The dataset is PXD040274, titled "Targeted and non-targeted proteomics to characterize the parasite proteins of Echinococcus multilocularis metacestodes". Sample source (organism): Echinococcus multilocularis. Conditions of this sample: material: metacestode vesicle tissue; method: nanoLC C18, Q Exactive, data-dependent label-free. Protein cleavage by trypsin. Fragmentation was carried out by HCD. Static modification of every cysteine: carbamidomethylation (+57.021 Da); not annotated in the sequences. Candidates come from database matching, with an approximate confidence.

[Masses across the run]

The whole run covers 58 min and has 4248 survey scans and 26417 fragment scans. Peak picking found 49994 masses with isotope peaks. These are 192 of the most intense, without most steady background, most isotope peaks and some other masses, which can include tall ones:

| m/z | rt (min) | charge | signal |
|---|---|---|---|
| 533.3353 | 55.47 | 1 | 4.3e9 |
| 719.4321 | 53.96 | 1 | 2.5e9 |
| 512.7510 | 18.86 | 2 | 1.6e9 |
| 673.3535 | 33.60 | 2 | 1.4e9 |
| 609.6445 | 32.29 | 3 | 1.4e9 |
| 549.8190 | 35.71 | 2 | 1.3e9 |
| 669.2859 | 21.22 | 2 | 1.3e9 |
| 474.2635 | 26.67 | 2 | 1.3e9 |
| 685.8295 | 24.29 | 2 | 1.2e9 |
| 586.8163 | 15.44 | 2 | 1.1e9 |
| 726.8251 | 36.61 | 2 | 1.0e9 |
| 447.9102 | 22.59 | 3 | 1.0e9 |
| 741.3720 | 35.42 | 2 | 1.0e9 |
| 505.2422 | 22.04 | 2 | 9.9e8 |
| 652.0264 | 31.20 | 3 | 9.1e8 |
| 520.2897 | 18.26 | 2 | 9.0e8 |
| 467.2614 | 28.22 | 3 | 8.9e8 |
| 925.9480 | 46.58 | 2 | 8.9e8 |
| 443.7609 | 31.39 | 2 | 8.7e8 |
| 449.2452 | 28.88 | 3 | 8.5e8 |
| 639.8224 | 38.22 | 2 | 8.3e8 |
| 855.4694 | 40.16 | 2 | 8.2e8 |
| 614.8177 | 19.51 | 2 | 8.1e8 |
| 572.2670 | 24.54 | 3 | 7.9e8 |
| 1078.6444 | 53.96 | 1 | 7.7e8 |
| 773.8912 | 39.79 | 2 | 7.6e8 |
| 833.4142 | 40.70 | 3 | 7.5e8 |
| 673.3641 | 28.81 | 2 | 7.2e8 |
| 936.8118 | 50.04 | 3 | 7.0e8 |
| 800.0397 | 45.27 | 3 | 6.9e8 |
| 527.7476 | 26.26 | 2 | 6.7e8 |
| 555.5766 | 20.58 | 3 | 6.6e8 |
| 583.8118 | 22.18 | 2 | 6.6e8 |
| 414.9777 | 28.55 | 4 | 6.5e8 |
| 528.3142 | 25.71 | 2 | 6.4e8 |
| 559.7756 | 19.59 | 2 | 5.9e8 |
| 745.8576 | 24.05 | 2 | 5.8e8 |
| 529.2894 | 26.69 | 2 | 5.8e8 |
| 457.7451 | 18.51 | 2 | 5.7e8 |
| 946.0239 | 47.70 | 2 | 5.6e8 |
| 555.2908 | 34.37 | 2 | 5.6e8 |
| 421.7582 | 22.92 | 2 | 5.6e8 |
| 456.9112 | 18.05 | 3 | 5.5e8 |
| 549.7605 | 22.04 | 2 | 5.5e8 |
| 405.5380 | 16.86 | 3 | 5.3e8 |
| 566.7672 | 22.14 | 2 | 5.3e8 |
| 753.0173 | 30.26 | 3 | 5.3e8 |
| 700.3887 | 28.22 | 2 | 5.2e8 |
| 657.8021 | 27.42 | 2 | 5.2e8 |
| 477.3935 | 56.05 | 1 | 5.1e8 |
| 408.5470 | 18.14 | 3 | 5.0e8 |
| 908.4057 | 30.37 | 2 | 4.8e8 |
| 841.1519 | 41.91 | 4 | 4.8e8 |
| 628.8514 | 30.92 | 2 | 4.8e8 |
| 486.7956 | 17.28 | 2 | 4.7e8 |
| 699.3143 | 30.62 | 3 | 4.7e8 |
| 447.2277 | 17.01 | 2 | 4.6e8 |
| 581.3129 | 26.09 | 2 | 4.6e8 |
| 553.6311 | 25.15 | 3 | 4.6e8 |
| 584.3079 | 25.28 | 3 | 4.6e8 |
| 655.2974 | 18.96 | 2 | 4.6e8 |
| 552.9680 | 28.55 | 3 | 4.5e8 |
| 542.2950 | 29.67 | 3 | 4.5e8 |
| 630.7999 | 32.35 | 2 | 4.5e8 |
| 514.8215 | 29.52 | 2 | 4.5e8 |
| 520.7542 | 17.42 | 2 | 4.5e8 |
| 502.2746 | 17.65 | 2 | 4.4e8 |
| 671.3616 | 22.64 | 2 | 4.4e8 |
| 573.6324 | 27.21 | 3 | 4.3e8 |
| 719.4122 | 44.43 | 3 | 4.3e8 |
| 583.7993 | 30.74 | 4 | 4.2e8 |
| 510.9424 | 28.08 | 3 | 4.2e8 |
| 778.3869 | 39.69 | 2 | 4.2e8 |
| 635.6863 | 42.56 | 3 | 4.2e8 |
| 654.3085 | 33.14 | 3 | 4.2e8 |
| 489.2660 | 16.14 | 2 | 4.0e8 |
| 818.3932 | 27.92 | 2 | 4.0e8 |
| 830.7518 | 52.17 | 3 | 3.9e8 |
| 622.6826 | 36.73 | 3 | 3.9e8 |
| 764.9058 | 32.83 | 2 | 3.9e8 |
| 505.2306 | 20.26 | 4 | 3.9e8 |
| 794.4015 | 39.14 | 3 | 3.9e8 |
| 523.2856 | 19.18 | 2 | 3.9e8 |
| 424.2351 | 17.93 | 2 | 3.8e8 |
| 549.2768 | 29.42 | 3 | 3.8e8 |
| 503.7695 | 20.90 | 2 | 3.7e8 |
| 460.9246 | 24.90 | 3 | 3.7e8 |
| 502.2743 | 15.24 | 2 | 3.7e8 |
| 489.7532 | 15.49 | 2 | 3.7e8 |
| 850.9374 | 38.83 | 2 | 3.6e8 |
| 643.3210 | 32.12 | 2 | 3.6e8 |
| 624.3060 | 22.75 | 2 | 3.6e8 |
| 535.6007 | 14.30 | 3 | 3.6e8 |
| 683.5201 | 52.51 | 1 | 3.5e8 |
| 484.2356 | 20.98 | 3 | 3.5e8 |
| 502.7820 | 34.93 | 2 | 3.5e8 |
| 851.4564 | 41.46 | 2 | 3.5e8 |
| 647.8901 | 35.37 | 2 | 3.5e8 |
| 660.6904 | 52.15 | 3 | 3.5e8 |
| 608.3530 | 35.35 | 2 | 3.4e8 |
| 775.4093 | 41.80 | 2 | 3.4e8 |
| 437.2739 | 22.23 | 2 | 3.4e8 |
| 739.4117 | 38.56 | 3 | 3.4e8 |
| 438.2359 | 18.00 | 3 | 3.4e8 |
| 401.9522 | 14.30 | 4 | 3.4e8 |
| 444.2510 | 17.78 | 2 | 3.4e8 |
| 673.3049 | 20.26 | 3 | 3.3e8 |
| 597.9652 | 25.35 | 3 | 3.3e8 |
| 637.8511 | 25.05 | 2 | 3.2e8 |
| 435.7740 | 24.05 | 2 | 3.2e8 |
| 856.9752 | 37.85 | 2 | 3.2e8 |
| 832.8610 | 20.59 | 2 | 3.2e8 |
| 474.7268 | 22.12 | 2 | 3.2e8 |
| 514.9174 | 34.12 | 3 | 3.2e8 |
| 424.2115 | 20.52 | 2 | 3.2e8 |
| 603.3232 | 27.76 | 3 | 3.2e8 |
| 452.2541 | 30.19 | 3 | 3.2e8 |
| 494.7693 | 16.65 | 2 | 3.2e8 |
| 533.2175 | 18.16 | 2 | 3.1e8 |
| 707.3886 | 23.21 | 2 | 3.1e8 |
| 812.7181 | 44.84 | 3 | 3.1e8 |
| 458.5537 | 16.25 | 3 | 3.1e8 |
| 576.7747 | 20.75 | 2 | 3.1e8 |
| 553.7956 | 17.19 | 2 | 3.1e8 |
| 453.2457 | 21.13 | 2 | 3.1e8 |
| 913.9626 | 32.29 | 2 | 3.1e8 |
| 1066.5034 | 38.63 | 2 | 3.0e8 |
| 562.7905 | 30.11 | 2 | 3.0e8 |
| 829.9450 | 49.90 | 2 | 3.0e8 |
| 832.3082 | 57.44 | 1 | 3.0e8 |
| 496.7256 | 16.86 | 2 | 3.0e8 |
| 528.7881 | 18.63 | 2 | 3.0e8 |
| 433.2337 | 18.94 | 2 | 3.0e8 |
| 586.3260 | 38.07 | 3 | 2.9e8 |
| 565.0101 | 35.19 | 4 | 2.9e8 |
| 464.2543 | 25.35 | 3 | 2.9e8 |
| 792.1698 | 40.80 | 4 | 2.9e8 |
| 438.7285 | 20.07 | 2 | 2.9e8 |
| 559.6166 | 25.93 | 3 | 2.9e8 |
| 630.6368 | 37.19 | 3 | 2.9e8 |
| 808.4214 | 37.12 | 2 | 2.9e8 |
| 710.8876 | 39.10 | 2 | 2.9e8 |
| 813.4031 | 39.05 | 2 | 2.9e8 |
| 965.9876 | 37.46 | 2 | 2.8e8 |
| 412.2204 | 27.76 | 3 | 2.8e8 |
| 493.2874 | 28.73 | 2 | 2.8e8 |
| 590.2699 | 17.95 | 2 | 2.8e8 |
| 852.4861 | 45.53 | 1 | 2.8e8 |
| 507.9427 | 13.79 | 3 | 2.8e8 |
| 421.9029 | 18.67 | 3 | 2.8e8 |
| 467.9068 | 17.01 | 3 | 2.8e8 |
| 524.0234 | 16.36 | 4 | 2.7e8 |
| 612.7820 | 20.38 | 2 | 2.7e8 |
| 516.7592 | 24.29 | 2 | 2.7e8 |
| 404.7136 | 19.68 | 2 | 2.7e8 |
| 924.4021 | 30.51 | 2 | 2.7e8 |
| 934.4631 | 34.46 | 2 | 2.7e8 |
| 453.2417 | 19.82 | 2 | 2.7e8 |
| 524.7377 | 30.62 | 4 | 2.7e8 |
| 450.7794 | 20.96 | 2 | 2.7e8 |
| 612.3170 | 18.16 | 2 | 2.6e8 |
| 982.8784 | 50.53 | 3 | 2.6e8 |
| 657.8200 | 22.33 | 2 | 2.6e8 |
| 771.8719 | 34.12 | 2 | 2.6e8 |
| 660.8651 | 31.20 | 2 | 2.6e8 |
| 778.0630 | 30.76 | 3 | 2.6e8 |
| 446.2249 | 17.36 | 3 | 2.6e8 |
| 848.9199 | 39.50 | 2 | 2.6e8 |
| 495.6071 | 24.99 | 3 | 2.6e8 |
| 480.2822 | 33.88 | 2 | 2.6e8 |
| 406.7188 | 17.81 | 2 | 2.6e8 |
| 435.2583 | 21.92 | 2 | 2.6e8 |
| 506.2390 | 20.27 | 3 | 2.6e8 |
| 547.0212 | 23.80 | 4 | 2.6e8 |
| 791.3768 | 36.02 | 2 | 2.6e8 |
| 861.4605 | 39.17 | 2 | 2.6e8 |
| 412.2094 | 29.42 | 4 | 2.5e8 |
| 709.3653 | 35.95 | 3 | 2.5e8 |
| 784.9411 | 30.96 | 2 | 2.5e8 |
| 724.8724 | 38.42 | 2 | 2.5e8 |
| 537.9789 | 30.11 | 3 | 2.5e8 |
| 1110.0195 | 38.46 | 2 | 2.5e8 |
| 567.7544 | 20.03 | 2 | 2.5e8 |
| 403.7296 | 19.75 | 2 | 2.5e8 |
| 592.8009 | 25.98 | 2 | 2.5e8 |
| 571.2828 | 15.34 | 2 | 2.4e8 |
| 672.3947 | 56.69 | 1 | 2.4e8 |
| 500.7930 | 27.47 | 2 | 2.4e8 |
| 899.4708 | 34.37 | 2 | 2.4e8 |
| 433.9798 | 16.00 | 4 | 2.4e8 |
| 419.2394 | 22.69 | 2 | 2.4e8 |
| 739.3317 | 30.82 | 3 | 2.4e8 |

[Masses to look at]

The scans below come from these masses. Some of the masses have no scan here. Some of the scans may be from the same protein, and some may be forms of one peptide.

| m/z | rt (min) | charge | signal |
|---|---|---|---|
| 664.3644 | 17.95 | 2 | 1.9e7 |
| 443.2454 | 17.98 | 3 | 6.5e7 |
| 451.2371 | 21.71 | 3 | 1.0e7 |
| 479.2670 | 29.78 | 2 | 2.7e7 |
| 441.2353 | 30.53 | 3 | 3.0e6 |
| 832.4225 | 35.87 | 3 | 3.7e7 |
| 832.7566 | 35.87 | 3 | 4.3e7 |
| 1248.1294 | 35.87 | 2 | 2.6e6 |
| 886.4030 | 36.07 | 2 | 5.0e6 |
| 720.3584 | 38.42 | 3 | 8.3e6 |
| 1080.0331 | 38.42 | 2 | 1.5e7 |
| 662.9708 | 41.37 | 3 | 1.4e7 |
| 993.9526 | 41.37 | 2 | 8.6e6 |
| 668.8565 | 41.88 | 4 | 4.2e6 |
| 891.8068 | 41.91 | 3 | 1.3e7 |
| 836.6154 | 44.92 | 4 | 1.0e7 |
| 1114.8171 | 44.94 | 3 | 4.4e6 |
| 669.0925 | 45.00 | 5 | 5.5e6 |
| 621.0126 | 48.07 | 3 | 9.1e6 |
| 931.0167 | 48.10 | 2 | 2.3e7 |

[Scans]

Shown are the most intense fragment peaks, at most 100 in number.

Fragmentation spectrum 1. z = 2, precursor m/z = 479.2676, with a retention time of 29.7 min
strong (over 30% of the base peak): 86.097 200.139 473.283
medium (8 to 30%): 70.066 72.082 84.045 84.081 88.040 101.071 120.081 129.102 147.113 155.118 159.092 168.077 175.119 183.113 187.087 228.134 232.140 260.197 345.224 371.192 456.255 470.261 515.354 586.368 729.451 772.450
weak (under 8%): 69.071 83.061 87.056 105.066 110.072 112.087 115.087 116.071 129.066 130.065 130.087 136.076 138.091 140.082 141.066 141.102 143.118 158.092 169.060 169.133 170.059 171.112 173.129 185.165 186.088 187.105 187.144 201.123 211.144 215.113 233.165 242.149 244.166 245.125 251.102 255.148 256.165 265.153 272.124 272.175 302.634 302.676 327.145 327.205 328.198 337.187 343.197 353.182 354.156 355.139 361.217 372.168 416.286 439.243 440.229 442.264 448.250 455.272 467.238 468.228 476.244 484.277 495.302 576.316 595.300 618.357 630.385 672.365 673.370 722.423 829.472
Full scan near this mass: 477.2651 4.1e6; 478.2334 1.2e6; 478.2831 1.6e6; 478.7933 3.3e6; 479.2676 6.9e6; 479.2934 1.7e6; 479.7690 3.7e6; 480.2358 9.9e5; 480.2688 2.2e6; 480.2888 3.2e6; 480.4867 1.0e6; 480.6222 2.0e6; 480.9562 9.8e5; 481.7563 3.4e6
Ions assigned:
175.119: y1 +R
232.140: y2 +G
345.224: y3 +L
473.283: y4 +Q
586.368: y5 +I
772.450: y6 +W
829.472: y7 +G
186.088: b2 +QG
372.168: b3 +W
215.113: y2-NH3
328.198: y3-NH3
455.272: y4-H2O
456.255: y4-NH3
168.077: b2-H2O
169.060: b2-NH3
354.156: b3-H2O
355.139: b3-NH3
467.238: b4-H2O
468.228: b4-NH3
595.300: b5-H2O
101.071: a1
158.092: a2
470.261: prec-H2O 2+
143.118: int LG-CO
171.112: int LG
242.149: int IQ
84.045: imm(Q-NH3)
86.097: imm(L/I)
112.087: imm(R-NH3)
159.092: imm(W)
Best candidate: QGWIQLGR
Confidence: very strong, 99%
Protein: Expressed conserved protein (EmuJ_000573000, A0A068Y567)
Looks chimeric with: NLVDVGVIK/2 at m/z 478.79, with y1 147.113, b2 228.134, y2 260.197, b3 327.205, y4 416.286, y5 515.354, y6 630.385, y7 729.451

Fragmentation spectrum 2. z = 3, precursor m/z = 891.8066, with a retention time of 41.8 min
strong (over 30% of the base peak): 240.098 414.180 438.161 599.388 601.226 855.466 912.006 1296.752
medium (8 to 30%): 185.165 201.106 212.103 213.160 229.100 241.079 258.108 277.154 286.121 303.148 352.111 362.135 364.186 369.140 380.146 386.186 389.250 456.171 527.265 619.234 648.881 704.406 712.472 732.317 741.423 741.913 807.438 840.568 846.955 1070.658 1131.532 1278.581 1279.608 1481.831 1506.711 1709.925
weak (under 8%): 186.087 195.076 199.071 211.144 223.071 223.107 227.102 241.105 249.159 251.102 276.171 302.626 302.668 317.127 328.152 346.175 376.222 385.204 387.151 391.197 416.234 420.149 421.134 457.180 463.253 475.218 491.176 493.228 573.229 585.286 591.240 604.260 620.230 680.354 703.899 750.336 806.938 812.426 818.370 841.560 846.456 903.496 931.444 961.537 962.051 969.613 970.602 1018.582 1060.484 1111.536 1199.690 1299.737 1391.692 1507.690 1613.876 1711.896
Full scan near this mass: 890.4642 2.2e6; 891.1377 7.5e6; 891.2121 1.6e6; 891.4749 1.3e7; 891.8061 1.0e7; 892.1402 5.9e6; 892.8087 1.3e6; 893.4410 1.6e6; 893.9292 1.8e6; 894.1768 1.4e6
Ions assigned:
389.250: y3 +TIR
599.388: y5 +PI
712.472: y6 +L
840.568: y7 +K
969.613: y8 +E
1070.658: y9 +T
1199.690: y10 +E
1296.752: y11 +P
648.881: y11 2+
1481.831: y13 +GQ
741.423: y13 2+
806.938: y14 2+ +M
1709.925: y15 +P
855.466: y15 2+
912.006: y16 2+ +L
961.537: y17 2+ +V
258.108: b2 +EQ
387.151: b3 +E
750.336: b6 +SYL
703.899: y12-H2O 2+
846.456: y15-H2O 2+
846.955: y15-NH3 2+
903.496: y16-NH3 2+
240.098: b2-H2O
241.079: b2-NH3
369.140: b3-H2O
456.171: b4-H2O
619.234: b5-H2O
732.317: b6-H2O
185.165: int LV-CO
186.087: int GQ
201.106: int PM-CO
211.144: int LP
213.160: int LV
223.107: int SY-CO
227.102: int PE
229.100: int PM
249.159: int YL-CO
251.102: int SY
277.154: int YL
286.121: int PMG
317.127: int MGQ
328.152: int PET
346.175: int SYL-H2O
362.135: int ESY-H2O
364.186: int SYL
376.222: int YLV
380.146: int ESY
414.180: int PMGQ
463.253: int SYLV
493.228: int ESYL
585.286: int PETEK
704.406: y12-H2O 2+ M+1
807.438: y14 2+ M+1
Best candidate: EQESYLVLPMGQPETEKLPITIR isolated at M+2
Confidence: very strong, 99%
Protein: Expressed conserved protein (EmuJ_000573000, A0A068Y567)

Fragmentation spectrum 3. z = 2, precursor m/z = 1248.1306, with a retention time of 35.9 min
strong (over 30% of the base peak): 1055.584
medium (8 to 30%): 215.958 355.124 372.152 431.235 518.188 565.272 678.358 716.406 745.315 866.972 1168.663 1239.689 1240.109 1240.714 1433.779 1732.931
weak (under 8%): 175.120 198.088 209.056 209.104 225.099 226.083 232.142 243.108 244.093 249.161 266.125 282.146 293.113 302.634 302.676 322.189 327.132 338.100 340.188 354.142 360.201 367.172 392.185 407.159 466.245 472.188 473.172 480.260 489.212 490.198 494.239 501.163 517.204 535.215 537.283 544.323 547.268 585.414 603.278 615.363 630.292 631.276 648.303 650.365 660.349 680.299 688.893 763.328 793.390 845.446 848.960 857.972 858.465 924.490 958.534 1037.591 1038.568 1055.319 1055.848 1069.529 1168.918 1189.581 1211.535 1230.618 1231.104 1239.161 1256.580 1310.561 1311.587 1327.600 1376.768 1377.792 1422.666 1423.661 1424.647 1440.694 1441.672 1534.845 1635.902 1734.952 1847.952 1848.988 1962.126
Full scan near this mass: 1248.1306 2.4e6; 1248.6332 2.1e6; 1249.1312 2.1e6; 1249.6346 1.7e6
Ions assigned:
175.120: y1 +R
232.142: y2 +G
360.201: y3 +Q
431.235: y4 +A
544.323: y5 +L
615.363: y6 +A
716.406: y7 +T
845.446: y8 +E
958.534: y9 +L
1055.584: y10 +P
1168.663: y11 +I
1239.689: y12 +A
1376.768: y13 +H
688.893: y13 2+
1433.779: y14 +G
1534.845: y15 +T
1635.902: y16 +T
1732.931: y17 +P
866.972: y17 2+
1847.952: y18 +D
924.490: y18 2+
243.108: b2 +QN
372.152: b3 +E
535.215: b4 +Y
648.303: b5 +I
763.328: b6 +D
1327.600: b12
1440.694: b13 +I
1037.591: y10-H2O
1038.568: y10-NH3
857.972: y17-H2O 2+
858.465: y17-NH3 2+
225.099: b2-H2O
226.083: b2-NH3
354.142: b3-H2O
355.124: b3-NH3
517.204: b4-H2O
518.188: b4-NH3
630.292: b5-H2O
631.276: b5-NH3
745.315: b6-H2O
1310.561: b12-NH3
1422.666: b13-H2O
1423.661: b13-NH3
209.104: int HA
244.093: int NE
266.125: int GHA
293.113: int EY
322.189: int HAI
340.188: int PLE
367.172: int TGHA
392.185: int YID
407.159: int NEY
494.239: int PTTGH
565.272: int PTTGHA
Best candidate: QNEYIDPTTGHAIPLETALAQGR
Confidence: very strong, 99%
Protein: Expressed conserved protein (EmuJ_000573000, A0A068Y567)

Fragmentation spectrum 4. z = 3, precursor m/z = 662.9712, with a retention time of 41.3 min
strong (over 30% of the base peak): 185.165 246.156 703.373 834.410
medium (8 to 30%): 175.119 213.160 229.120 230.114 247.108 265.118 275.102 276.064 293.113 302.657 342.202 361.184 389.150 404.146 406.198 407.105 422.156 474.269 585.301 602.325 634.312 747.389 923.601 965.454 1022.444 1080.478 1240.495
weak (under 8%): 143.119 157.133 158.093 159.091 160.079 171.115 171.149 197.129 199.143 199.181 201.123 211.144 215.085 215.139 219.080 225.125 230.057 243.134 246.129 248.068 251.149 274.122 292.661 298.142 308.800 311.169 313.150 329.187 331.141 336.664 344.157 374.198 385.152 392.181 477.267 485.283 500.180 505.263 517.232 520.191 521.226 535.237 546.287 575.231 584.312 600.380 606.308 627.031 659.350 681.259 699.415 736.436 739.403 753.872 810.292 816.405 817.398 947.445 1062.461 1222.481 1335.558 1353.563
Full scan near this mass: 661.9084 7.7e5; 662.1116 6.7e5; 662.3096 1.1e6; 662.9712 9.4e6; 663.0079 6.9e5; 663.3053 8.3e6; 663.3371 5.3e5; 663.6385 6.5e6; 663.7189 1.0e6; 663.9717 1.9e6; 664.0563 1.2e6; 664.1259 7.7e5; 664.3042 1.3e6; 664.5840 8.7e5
Ions assigned:
175.119: y1 +R
246.156: y2 +A
361.184: y3 +D
474.269: y4 +I
602.325: y5 +Q
703.373: y6 +T
834.410: y7 +M
965.454: y8 +M
1080.478: y9 +D
1240.495: y10 +C
213.160: b2 +IV
342.202: b3 +E
505.263: b4 +Y
634.312: b5 +E
747.389: b6 +L
1022.444: b8 +CD
158.093: y1-NH3
344.157: y3-NH3
229.120: y4-NH3 2+
584.312: y5-H2O
585.301: y5-NH3
292.661: y5-H2O 2+
816.405: y7-H2O
817.398: y7-NH3
947.445: y8-H2O
1062.461: y9-H2O
1222.481: y10-H2O
185.165: a2
477.267: a4
215.139: int EL-CO
225.125: int EL-H2O
230.114: int TQ
243.134: int EL
248.068: int CD-CO
265.118: int EY-CO
274.122: int LC
275.102: int EY-H2O
276.064: int CD
293.113: int EY
389.150: int LCD
392.181: int VEY
404.146: int EYE-H2O
406.198: int YEL
407.105: int CDM
422.156: int EYE
520.191: int LCDM
521.226: int VEYE
535.237: int EYEL
Best candidate: IVEYELCDMMTQIDAR
Confidence: very strong, 99%
Protein: Expressed conserved protein (EmuJ_000573000, A0A068Y567)

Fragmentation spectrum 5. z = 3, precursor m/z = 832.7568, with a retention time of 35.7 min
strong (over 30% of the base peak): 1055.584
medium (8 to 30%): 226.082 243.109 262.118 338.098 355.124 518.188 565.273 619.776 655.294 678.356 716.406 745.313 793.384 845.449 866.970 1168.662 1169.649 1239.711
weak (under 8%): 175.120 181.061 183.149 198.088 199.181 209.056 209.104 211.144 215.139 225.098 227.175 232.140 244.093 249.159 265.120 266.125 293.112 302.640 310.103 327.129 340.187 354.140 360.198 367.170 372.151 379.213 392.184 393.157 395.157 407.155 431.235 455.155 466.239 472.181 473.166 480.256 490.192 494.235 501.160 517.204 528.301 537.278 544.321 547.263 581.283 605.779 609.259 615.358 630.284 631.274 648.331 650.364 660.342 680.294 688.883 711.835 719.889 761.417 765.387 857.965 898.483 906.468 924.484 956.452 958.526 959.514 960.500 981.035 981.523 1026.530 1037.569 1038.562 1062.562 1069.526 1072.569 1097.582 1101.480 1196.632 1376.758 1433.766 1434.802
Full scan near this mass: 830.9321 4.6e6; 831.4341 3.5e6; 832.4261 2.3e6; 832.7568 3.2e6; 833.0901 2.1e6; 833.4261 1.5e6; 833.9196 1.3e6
Ions assigned:
175.120: y1 +R
232.140: y2 +G
360.198: y3 +Q
431.235: y4 +A
544.321: y5 +L
615.358: y6 +A
716.406: y7 +T
845.449: y8 +E
958.526: y9 +L
1055.584: y10 +P
528.301: y10 2+
1168.662: y11 +I
1239.711: y12 +A
1376.758: y13 +H
688.883: y13 2+
866.970: y17 2+
924.484: y18 2+ +D
981.035: y19 2+ +I
1062.562: y20 2+ +Y
243.109: b2 +QN
372.151: b3 +E
1037.569: y10-H2O
1038.562: y10-NH3
857.965: y17-H2O 2+
225.098: b2-H2O
226.082: b2-NH3
354.140: b3-H2O
355.124: b3-NH3
517.204: b4-H2O
518.188: b4-NH3
630.284: b5-H2O
631.274: b5-NH3
745.313: b6-H2O
1101.480: b10-H2O
619.776: b11-H2O 2+
655.294: b12-H2O 2+
711.835: b13-H2O 2+
183.149: int IP-CO
209.104: int HA
211.144: int IP
244.093: int NE
265.120: int EY-CO
266.125: int GHA
293.112: int EY
340.187: int PLE
367.170: int TGHA
392.184: int YID
407.155: int NEY
494.235: int PTTGH
565.273: int PTTGHA
Best candidate: QNEYIDPTTGHAIPLETALAQGR isolated at M+1
Confidence: very strong, 99%
Protein: Expressed conserved protein (EmuJ_000573000, A0A068Y567)

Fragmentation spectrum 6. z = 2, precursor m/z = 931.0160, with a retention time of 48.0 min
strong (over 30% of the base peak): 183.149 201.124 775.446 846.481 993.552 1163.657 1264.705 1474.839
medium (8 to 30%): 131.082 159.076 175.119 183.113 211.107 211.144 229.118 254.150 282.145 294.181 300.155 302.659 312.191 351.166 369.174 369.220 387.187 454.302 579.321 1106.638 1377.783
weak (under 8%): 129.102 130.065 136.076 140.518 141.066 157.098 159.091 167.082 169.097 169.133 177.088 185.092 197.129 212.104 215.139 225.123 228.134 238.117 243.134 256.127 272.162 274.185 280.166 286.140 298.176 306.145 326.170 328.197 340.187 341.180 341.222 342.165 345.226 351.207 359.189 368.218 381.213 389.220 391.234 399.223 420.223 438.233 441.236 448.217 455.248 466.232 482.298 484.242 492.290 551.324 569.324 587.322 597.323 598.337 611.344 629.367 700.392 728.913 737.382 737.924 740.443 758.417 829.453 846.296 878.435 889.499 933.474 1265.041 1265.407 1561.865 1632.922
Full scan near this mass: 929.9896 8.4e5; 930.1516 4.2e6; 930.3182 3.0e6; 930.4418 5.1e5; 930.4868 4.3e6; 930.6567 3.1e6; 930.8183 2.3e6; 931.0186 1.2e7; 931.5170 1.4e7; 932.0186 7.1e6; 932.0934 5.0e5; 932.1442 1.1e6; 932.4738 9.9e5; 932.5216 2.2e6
Ions assigned:
175.119: y1 +R
274.185: y2 +V
345.226: y3 +A
492.290: y4 +F
579.321: y5 +S
775.446: y7 +PV
846.481: y8 +A
993.552: y9 +F
1106.638: y10 +L
1163.657: y11 +G
1264.705: y12 +T
1377.783: y13 +I
1474.839: y14 +P
737.924: y14 2+
1561.865: y15 +S
1632.922: y16 +A
229.118: b2 +EV
300.155: b3 +A
387.187: b4 +S
484.242: b5 +P
597.323: b6 +I
328.197: y3-NH3
758.417: y7-NH3
829.453: y8-NH3
728.913: y14-H2O 2+
211.107: b2-H2O
282.145: b3-H2O
369.174: b4-H2O
466.232: b5-H2O
737.382: b8-H2O
201.124: a2
272.162: a3
359.189: a4
131.082: int AS-CO
141.066: int AS-H2O
157.098: int SP-CO
159.076: int AS
167.082: int SP-H2O
169.097: int AP
169.133: int PV-CO
183.149: int PI-CO
185.092: int SP
197.129: int PV
211.144: int PI
215.139: int IT
238.117: int ASP-H2O
256.127: int ASP
280.166: int SPI-H2O
294.181: int PIT-H2O
298.176: int SPI
306.145: int SFA
312.191: int PIT
389.220: int GLFA
399.223: int SPIT
482.298: int PITGL
629.367: int PITGLF
Best candidate: EVASPITGLFAPVSFAVR
Confidence: very strong, 99%
Protein: Expressed conserved protein (EmuJ_000573000, A0A068Y567)

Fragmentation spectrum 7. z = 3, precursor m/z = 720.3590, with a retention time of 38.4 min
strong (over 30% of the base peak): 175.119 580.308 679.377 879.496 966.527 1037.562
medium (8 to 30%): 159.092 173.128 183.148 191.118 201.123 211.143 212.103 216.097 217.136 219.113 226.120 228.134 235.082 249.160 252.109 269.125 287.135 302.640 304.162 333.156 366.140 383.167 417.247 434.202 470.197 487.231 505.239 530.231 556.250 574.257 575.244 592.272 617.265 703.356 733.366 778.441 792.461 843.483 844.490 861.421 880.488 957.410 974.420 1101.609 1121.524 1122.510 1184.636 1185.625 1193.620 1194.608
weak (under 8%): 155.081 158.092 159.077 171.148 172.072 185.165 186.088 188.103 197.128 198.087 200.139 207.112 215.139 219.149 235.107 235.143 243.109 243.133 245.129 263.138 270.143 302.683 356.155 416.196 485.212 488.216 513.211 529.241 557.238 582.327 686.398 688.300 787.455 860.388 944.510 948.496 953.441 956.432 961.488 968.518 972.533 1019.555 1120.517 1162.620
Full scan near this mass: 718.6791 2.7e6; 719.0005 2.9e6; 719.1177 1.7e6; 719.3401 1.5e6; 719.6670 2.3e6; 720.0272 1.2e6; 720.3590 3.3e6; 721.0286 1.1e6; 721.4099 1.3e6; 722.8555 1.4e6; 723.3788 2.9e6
Ions assigned:
175.119: y1 +R
304.162: y2 +E
417.247: y3 +I
580.308: y4 +Y
679.377: y5 +V
792.461: y6 +L
879.496: y7 +S
966.527: y8 +S
1037.562: y9 +A
1184.636: y10 +F
219.113: b2 +FA
333.156: b3 +N
434.202: b4 +T
505.239: b5 +A
592.272: b6 +S
860.388: b9 +PNG
158.092: y1-NH3
287.135: y2-NH3
1019.555: y9-H2O
416.196: b4-H2O
487.231: b5-H2O
488.216: b5-NH3
574.257: b6-H2O
575.244: b6-NH3
957.410: b10-NH3
191.118: a2
159.077: int AS
172.072: int NG
173.128: int SL-CO
186.088: int AN
188.103: int NT-CO
198.087: int NT-H2O
201.123: int SL
212.103: int PN
215.139: int IE-CO
216.097: int NT
235.143: int VY-CO
243.133: int IE
263.138: int VY
269.125: int PNG
356.155: int SPNG
383.167: int PNGN
Best candidate: FANTASPNGNFASSLVYIER isolated at M+1
Confidence: very strong, 99%
Protein: Expressed conserved protein (EmuJ_000573000, A0A068Y567)

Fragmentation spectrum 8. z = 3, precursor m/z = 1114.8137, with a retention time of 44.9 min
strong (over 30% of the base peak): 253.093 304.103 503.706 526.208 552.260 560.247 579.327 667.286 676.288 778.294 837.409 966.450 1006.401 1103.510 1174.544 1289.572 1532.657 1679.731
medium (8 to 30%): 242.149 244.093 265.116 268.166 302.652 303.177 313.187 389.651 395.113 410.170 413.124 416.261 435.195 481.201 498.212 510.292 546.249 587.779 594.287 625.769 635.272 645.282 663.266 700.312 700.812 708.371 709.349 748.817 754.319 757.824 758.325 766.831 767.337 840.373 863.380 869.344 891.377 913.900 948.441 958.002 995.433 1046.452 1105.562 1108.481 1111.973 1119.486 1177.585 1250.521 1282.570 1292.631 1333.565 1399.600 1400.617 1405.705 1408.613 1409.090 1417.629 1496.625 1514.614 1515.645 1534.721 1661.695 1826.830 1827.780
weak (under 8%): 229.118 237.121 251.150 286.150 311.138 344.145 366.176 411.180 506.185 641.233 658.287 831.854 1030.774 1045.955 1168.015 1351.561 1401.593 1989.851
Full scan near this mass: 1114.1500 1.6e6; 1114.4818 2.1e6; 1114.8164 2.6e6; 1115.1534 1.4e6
Ions assigned:
303.177: y2 +QR
416.261: y3 +L
579.327: y4 +Y
708.371: y5 +E
837.409: y6 +E
966.450: y7 +E
1103.510: y8 +H
552.260: y8 2+
1174.544: y9 +A
587.779: y9 2+
1289.572: y10 +D
645.282: y10 2+
1417.629: y11 +Q
1532.657: y12 +D
766.831: y12 2+
1679.731: y13 +F
840.373: y13 2+
913.900: y14 2+ +F
1989.851: y15 +Y
995.433: y15 2+
1045.955: y16 2+ +T
1168.015: y18 2+ +IM
253.093: b2 +HD
413.124: b3 +C
526.208: b4 +L
663.266: b5 +H
778.294: b6 +D
389.651: b6 2+
891.377: b7 +L
1006.401: b8 +D
503.706: b8 2+
1119.486: b9 +I
560.247: b9 2+
1250.521: b10 +M
625.769: b10 2+
1351.561: b11 +T
676.288: b11 2+
757.824: b12 2+ +Y
1661.695: b13 +F
286.150: y2-NH3
948.441: y7-H2O
1400.617: y11-NH3
700.312: y11-H2O 2+
700.812: y11-NH3 2+
1515.645: y12-NH3
758.325: y12-NH3 2+
831.854: y13-NH3 2+
395.113: b3-H2O
1333.565: b11-H2O
667.286: b11-H2O 2+
1496.625: b12-H2O
748.817: b12-H2O 2+
498.212: a4
635.272: a5
863.380: a7
1108.481: prec-NH3 3+
229.118: int DL
237.121: int TY-CO
242.149: int LQ
244.093: int DQ
251.150: int LH
265.116: int TY
311.138: int YF
344.145: int DLD
366.176: int LHD
410.170: int FFD
411.180: int CLH
481.201: int HDLD
506.185: int FDQD
767.337: y12 2+ M+1
1046.452: y16 2+ M+1
Best candidate: HDCLHDLDIMTYFFDQDAHEEEYLQR isolated at M+2
Confidence: very strong, 99%
Protein: Expressed conserved protein (EmuJ_000573000, A0A068Y567)

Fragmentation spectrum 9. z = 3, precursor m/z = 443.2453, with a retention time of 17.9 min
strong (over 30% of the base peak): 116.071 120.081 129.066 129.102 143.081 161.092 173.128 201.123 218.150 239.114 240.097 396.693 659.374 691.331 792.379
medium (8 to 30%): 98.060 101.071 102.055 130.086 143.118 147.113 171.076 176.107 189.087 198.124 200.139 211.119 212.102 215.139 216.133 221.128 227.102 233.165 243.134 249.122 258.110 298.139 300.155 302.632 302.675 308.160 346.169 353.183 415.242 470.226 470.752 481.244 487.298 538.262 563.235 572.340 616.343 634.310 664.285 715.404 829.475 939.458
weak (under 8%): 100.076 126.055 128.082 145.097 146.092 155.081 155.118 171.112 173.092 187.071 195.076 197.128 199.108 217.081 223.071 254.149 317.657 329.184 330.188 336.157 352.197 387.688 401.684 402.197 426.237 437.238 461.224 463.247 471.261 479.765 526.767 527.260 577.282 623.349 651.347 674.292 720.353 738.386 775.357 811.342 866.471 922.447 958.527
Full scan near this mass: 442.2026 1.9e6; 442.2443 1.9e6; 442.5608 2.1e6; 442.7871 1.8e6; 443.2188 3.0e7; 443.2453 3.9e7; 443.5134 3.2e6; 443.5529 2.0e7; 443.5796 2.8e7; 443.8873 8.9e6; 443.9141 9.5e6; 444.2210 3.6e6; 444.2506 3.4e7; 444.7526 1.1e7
Ions assigned:
147.113: y1 +K
218.150: y2 +A
572.340: y5 +KPE
659.374: y6 +S
330.188: y6 2+
829.475: y8 +GL
415.242: y8 2+
958.527: y9 +E
479.765: y9 2+
129.102: y1-H2O
130.086: y1-NH3
200.139: y2-H2O
201.123: y2-NH3
329.184: y3-H2O
426.237: y4-H2O
470.752: y9-H2O 2+
239.114: b2-H2O
240.097: b2-NH3
352.197: b3-H2O
353.183: b3-NH3
481.244: b4-H2O
538.262: b5-H2O
651.347: b6-H2O
738.386: b7-H2O
866.471: b8-H2O
101.071: a1
437.238: prec-H2O 3+
298.139: int PEA
300.155: int LEG
102.055: imm(E)
Best candidate: QQLEGLSKPEAK
Confidence: very strong, 99%
Protein: Expressed conserved protein (EmuJ_000573000, A0A068Y567)

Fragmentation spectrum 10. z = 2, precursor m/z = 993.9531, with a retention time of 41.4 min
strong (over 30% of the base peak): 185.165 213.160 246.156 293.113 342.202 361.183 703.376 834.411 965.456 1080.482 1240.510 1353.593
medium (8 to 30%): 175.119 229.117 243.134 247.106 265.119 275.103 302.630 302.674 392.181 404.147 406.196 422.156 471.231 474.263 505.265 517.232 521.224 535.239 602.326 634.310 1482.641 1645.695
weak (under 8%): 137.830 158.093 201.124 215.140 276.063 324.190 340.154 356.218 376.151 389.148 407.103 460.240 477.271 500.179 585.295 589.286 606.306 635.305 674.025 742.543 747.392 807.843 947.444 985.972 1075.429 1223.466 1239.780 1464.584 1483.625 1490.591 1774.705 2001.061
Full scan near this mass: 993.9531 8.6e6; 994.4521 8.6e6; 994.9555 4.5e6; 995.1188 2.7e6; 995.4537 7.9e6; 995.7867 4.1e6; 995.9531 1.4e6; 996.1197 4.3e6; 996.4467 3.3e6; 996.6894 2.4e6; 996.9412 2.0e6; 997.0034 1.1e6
Same neutral mass as scan 4, in a different charge state and at about the same time. The peaks in common include scan 4's y3, y4, y5, y6, y7, y8, y9 and y10.
Ions assigned:
175.119: y1 +R
246.156: y2 +A
361.183: y3 +D
474.263: y4 +I
602.326: y5 +Q
703.376: y6 +T
834.411: y7 +M
965.456: y8 +M
1080.482: y9 +D
1240.510: y10 +C
1353.593: y11 +L
1482.641: y12 +E
1645.695: y13 +Y
213.160: b2 +IV
342.202: b3 +E
505.265: b4 +Y
634.310: b5 +E
747.392: b6 +L
158.093: y1-NH3
585.295: y5-NH3
947.444: y8-H2O
324.190: b3-H2O
185.165: a2
477.271: a4
201.124: int VE-CO
215.140: int EL-CO
229.117: int VE
243.134: int EL
265.119: int EY-CO
275.103: int EY-H2O
276.063: int CD
293.113: int EY
389.148: int LCD
392.181: int VEY
404.147: int EYE-H2O
406.196: int YEL
407.103: int CDM
422.156: int EYE
521.224: int VEYE
535.239: int EYEL
Best candidate: IVEYELCDMMTQIDAR
Confidence: very strong, 99%
Protein: Expressed conserved protein (EmuJ_000573000, A0A068Y567)

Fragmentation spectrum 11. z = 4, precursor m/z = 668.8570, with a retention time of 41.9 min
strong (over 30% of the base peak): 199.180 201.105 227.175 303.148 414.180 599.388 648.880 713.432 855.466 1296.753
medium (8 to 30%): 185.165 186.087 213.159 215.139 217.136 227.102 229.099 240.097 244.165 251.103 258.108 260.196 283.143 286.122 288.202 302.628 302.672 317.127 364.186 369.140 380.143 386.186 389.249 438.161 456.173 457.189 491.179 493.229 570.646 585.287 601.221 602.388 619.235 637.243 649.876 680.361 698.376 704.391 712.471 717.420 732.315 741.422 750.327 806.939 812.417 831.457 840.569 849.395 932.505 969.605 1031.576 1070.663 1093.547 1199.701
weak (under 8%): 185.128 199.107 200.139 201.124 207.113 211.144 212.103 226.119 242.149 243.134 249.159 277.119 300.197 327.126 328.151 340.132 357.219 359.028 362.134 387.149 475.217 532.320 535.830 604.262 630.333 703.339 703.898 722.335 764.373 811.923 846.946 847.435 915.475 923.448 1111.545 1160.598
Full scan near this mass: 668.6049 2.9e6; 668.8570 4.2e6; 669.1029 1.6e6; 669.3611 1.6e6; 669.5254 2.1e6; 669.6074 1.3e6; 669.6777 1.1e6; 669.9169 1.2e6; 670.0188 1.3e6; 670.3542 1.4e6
Ions assigned:
288.202: y2 +IR
389.249: y3 +T
599.388: y5 +PI
300.197: y5 2+
712.471: y6 +L
840.569: y7 +K
969.605: y8 +E
1070.663: y9 +T
535.830: y9 2+
1199.701: y10 +E
1296.753: y11 +P
648.880: y11 2+
741.422: y13 2+ +GQ
806.939: y14 2+ +M
855.466: y15 2+ +P
570.646: y15 3+
258.108: b2 +EQ
387.149: b3 +E
637.243: b5 +SY
750.327: b6 +L
849.395: b7 +V
703.898: y12-H2O 2+
704.391: y12-NH3 2+
846.946: y15-NH3 2+
240.097: b2-H2O
369.140: b3-H2O
456.173: b4-H2O
619.235: b5-H2O
732.315: b6-H2O
722.335: a6
185.165: int LV-CO
186.087: int GQ
199.107: int PE-CO
201.105: int PM-CO
211.144: int LP
213.159: int LV
215.139: int IT
226.119: int QP
227.102: int PE
229.099: int PM
251.103: int SY
286.122: int PMG
317.127: int MGQ
328.151: int PET
362.134: int ESY-H2O
364.186: int SYL
380.143: int ESY
414.180: int PMGQ
457.189: int PETE
493.229: int ESYL
585.287: int PETEK
698.376: int PETEKL
Best candidate: EQESYLVLPMGQPETEKLPITIR isolated at M+1
Confidence: very strong, 99%
Protein: Expressed conserved protein (EmuJ_000573000, A0A068Y567)

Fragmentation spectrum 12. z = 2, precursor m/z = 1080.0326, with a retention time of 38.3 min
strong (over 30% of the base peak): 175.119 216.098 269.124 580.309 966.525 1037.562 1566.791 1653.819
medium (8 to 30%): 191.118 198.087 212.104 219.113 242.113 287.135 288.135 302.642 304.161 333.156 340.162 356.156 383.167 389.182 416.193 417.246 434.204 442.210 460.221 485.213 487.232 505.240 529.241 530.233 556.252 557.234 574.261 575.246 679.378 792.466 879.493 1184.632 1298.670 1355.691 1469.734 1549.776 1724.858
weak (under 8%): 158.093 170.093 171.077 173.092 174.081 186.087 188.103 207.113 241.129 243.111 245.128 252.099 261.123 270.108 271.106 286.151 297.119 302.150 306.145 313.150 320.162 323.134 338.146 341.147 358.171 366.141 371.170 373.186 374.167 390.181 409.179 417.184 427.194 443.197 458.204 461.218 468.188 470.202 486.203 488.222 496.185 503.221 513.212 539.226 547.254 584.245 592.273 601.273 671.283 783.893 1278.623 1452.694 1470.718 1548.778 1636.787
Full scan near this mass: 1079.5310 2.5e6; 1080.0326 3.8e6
Ions assigned:
175.119: y1 +R
304.161: y2 +E
417.246: y3 +I
580.309: y4 +Y
679.378: y5 +V
792.466: y6 +L
879.493: y7 +S
966.525: y8 +S
1037.562: y9 +A
1184.632: y10 +F
1298.670: y11 +N
1355.691: y12 +G
1469.734: y13 +N
1566.791: y14 +P
783.893: y14 2+
1653.819: y15 +S
1724.858: y16 +A
219.113: b2 +FA
333.156: b3 +N
434.204: b4 +T
505.240: b5 +A
592.273: b6 +S
158.093: y1-NH3
286.151: y2-H2O
287.135: y2-NH3
1548.778: y14-H2O
1549.776: y14-NH3
1636.787: y15-NH3
416.193: b4-H2O
487.232: b5-H2O
574.261: b6-H2O
575.246: b6-NH3
191.118: a2
173.092: int TA
186.087: int AN
188.103: int NT-CO
198.087: int NT-H2O
212.104: int PN
216.098: int NT
269.124: int PNG
288.135: int FAS-H2O
306.145: int FAS
356.156: int SPNG
358.171: int ANTA
374.167: int NTAS
383.167: int PNGN
530.233: int PNGNF
601.273: int PNGNFA
Best candidate: FANTASPNGNFASSLVYIER isolated at M+1
Confidence: very strong, 99%
Protein: Expressed conserved protein (EmuJ_000573000, A0A068Y567)

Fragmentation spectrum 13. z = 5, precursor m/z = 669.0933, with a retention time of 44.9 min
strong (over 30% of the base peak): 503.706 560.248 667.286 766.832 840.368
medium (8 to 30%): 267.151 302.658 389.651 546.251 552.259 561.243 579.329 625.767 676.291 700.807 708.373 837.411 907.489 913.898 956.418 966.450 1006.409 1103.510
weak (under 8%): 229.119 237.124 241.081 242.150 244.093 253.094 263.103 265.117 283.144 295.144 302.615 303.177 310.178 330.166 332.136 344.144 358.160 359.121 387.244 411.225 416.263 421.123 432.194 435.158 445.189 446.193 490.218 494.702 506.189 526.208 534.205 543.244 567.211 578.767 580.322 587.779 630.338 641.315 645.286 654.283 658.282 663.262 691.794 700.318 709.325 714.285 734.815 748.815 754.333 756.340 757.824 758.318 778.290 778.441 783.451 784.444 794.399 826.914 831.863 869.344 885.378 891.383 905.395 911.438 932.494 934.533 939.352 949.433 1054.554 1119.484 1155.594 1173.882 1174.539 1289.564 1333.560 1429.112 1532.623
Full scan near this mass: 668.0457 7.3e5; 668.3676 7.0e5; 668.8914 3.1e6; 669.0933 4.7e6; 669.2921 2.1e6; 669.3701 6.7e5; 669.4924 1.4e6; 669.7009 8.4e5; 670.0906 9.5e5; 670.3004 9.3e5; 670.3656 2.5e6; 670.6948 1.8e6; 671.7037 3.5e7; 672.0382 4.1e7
Ions assigned:
303.177: y2 +QR
416.263: y3 +L
579.329: y4 +Y
708.373: y5 +E
837.411: y6 +E
966.450: y7 +E
1103.510: y8 +H
552.259: y8 2+
1174.539: y9 +A
587.779: y9 2+
1289.564: y10 +D
645.286: y10 2+
709.325: y11 2+ +Q
766.832: y12 2+ +D
840.368: y13 2+ +F
913.898: y14 2+ +F
253.094: b2 +HD
526.208: b4 +CL
663.262: b5 +H
332.136: b5 2+
778.290: b6 +D
389.651: b6 2+
891.383: b7 +L
446.193: b7 2+
1006.409: b8 +D
503.706: b8 2+
1119.484: b9 +I
560.248: b9 2+
625.767: b10 2+ +M
676.291: b11 2+ +T
757.824: b12 2+ +Y
949.433: y7-NH3
578.767: y9-H2O 2+
700.318: y11-H2O 2+
700.807: y11-NH3 2+
758.318: y12-NH3 2+
831.863: y13-NH3 2+
905.395: y14-NH3 2+
494.702: b8-H2O 2+
1333.560: b11-H2O
667.286: b11-H2O 2+
748.815: b12-H2O 2+
229.119: int DL
237.124: int TY-CO
242.150: int LQ
244.093: int DQ
263.103: int FD
265.117: int TY
267.151: int FF-CO
295.144: int FF
344.144: int DLD
359.121: int DQD
506.189: int FDQD
Best candidate: HDCLHDLDIMTYFFDQDAHEEEYLQR isolated at M+1
Confidence: very strong, 99%
Protein: Expressed conserved protein (EmuJ_000573000, A0A068Y567)

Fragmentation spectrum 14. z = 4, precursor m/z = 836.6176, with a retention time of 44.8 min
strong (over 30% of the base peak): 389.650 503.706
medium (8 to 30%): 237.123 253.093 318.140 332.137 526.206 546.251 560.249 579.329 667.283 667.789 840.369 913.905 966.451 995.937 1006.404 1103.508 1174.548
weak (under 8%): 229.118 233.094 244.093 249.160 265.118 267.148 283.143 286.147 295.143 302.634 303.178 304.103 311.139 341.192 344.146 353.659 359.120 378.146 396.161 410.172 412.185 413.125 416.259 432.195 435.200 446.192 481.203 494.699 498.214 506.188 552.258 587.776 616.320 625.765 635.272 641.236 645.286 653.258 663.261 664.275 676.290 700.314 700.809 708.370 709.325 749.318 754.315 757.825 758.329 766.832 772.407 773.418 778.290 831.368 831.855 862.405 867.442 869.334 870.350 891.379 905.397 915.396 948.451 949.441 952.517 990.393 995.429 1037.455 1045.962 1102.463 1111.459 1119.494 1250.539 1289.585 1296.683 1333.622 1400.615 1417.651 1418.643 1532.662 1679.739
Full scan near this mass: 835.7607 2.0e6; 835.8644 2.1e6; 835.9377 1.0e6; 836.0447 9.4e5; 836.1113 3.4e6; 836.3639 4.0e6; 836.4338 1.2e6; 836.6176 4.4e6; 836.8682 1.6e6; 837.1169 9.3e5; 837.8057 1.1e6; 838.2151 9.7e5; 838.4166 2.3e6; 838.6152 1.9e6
Ions assigned:
303.178: y2 +QR
416.259: y3 +L
579.329: y4 +Y
708.370: y5 +E
966.451: y7 +EE
1103.508: y8 +H
552.258: y8 2+
1174.548: y9 +A
587.776: y9 2+
1289.585: y10 +D
645.286: y10 2+
1417.651: y11 +Q
709.325: y11 2+
1532.662: y12 +D
766.832: y12 2+
1679.739: y13 +F
840.369: y13 2+
913.905: y14 2+ +F
995.429: y15 2+ +Y
1045.962: y16 2+ +T
1111.459: y17 2+ +M
253.093: b2 +HD
413.125: b3 +C
526.206: b4 +L
663.261: b5 +H
332.137: b5 2+
778.290: b6 +D
389.650: b6 2+
891.379: b7 +L
446.192: b7 2+
1006.404: b8 +D
503.706: b8 2+
1119.494: b9 +I
560.249: b9 2+
1250.539: b10 +M
625.765: b10 2+
676.290: b11 2+ +T
757.825: b12 2+ +Y
831.368: b13 2+ +F
286.147: y2-NH3
948.451: y7-H2O
949.441: y7-NH3
1400.615: y11-NH3
700.314: y11-H2O 2+
700.809: y11-NH3 2+
758.329: y12-NH3 2+
831.855: y13-NH3 2+
905.397: y14-NH3 2+
1037.455: y16-NH3 2+
1102.463: y17-H2O 2+
494.699: b8-H2O 2+
667.283: b11-H2O 2+
498.214: a4
635.272: a5
229.118: int DL
233.094: int MT
237.123: int TY-CO
244.093: int DQ
265.118: int TY
267.148: int FF-CO
283.143: int YF-CO
295.143: int FF
311.139: int YF
344.146: int DLD
359.120: int DQD
378.146: int MTY-H2O
396.161: int MTY
410.172: int FFD
412.185: int TYF
481.203: int HDLD
506.188: int FDQD
667.789: b11-H2O 2+ M+1
995.937: y15 2+ M+1
1418.643: y11 M+1
Best candidate: HDCLHDLDIMTYFFDQDAHEEEYLQR isolated at M+3
Confidence: very strong, 99%
Protein: Expressed conserved protein (EmuJ_000573000, A0A068Y567)

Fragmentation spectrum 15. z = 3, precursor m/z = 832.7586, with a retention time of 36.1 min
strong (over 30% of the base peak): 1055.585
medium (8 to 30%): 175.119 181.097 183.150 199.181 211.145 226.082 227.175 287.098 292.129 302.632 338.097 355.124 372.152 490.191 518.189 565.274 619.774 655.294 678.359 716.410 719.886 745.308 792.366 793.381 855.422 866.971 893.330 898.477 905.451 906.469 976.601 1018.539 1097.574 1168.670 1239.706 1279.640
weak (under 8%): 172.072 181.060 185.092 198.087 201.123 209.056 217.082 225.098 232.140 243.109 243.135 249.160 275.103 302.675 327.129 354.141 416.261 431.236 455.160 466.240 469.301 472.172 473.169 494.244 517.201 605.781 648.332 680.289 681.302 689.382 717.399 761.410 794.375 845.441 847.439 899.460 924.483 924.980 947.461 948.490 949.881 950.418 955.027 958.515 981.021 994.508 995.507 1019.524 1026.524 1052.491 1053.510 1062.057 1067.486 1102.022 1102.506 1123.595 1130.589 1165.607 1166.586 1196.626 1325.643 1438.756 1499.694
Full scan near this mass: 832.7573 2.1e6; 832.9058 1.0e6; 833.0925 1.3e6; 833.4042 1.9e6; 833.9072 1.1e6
Ions assigned:
175.119: y1 +R
232.140: y2 +G
431.236: y4 +AQ
716.410: y7 +TAL
845.441: y8 +E
1055.585: y10 +PL
1168.670: y11 +I
1239.706: y12 +A
717.399: y14 2+ +GH
866.971: y17 2+ +PTT
924.483: y18 2+ +D
981.021: y19 2+ +I
243.109: b2 +QN
372.152: b3 +E
225.098: b2-H2O
226.082: b2-NH3
354.141: b3-H2O
355.124: b3-NH3
517.201: b4-H2O
518.189: b4-NH3
745.308: b6-H2O
619.774: b11-H2O 2+
655.294: b12-H2O 2+
565.274: int PTTGHA
924.980: y18 2+ M+1
Best candidate: QNEYIDPTTGHAIPLETALAQGR isolated at M+1
Confidence: very strong, 99%
Protein: Expressed conserved protein (EmuJ_000573000, A0A068Y567)

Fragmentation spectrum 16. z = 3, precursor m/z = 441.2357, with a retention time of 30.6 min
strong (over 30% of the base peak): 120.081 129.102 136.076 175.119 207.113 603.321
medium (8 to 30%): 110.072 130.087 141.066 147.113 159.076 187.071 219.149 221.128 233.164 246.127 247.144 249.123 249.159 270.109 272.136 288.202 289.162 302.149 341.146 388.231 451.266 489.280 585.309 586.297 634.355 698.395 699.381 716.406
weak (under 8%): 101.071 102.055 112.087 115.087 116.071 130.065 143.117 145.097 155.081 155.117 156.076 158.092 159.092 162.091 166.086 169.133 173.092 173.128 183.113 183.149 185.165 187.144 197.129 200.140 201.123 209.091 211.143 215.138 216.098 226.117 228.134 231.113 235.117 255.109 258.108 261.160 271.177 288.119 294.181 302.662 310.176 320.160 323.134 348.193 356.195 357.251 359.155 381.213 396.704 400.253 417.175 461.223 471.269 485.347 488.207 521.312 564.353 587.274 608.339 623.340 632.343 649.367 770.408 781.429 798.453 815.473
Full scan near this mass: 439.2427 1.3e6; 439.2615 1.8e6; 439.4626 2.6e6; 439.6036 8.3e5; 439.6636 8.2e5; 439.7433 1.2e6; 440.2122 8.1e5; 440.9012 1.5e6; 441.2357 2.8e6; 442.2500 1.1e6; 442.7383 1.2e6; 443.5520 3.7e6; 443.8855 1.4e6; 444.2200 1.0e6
Ions assigned:
175.119: y1 +R
289.162: y2 +N
388.231: y3 +V
489.280: y4 +T
603.321: y5 +N
716.406: y6 +L
815.473: y7 +V
187.071: b2 +AD
258.108: b3 +A
359.155: b4 +T
158.092: y1-NH3
272.136: y2-NH3
471.269: y4-H2O
585.309: y5-H2O
586.297: y5-NH3
698.395: y6-H2O
699.381: y6-NH3
798.453: y7-NH3
341.146: b4-H2O
159.076: a2
270.109: int DAT-H2O
288.119: int DAT
302.149: int ATF-H2O
320.160: int ATF
348.193: int TFV
112.087: imm(R-NH3)
120.081: imm(F)
Best candidate: ADATFVLNTVNR isolated at M+1
Confidence: very strong, 99%
Protein: Expressed conserved protein (EmuJ_000573000, A0A068Y567)

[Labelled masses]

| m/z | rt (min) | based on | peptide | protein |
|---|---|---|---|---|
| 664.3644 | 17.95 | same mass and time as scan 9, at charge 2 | QQLEGLSKPEAK | Expressed conserved protein (A0A068Y567) |
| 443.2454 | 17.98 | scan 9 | QQLEGLSKPEAK | Expressed conserved protein (A0A068Y567) |
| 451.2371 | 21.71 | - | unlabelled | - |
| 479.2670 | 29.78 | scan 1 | QGWIQLGR | Expressed conserved protein (A0A068Y567) |
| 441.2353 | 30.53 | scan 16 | ADATFVLNTVNR isolated at M+1 | Expressed conserved protein (A0A068Y567) |
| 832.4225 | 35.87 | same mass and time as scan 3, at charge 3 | QNEYIDPTTGHAIPLETALAQGR | Expressed conserved protein (A0A068Y567) |
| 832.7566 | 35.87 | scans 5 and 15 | QNEYIDPTTGHAIPLETALAQGR isolated at M+1 | Expressed conserved protein (A0A068Y567) |
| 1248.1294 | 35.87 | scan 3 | QNEYIDPTTGHAIPLETALAQGR | Expressed conserved protein (A0A068Y567) |
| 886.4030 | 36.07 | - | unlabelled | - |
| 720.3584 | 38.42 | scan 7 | FANTASPNGNFASSLVYIER isolated at M+1 | Expressed conserved protein (A0A068Y567) |
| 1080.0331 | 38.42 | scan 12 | FANTASPNGNFASSLVYIER isolated at M+1 | Expressed conserved protein (A0A068Y567) |
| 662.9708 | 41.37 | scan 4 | IVEYELCDMMTQIDAR | Expressed conserved protein (A0A068Y567) |
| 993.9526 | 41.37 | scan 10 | IVEYELCDMMTQIDAR | Expressed conserved protein (A0A068Y567) |
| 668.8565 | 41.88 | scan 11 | EQESYLVLPMGQPETEKLPITIR isolated at M+1 | Expressed conserved protein (A0A068Y567) |
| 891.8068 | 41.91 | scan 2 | EQESYLVLPMGQPETEKLPITIR isolated at M+2 | Expressed conserved protein (A0A068Y567) |
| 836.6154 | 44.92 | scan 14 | HDCLHDLDIMTYFFDQDAHEEEYLQR isolated at M+3 | Expressed conserved protein (A0A068Y567) |
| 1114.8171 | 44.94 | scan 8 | HDCLHDLDIMTYFFDQDAHEEEYLQR isolated at M+2 | Expressed conserved protein (A0A068Y567) |
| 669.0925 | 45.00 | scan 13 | HDCLHDLDIMTYFFDQDAHEEEYLQR isolated at M+1 | Expressed conserved protein (A0A068Y567) |
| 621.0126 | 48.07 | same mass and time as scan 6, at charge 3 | EVASPITGLFAPVSFAVR | Expressed conserved protein (A0A068Y567) |
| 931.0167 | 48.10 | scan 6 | EVASPITGLFAPVSFAVR | Expressed conserved protein (A0A068Y567) |

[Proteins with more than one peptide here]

- Scans 1, 2, 3, 4, 5, 6, 7, 8, 9, 10, 11, 12, 13, 14, 15 and 16: 9 peptides of Expressed conserved protein (EmuJ_000573000, A0A068Y567). These scans cover residues 2702-2713, 2717-2765, 2768-2783, 2790-2838, 2841-2860 and 2868-2879 of its 3245 residues.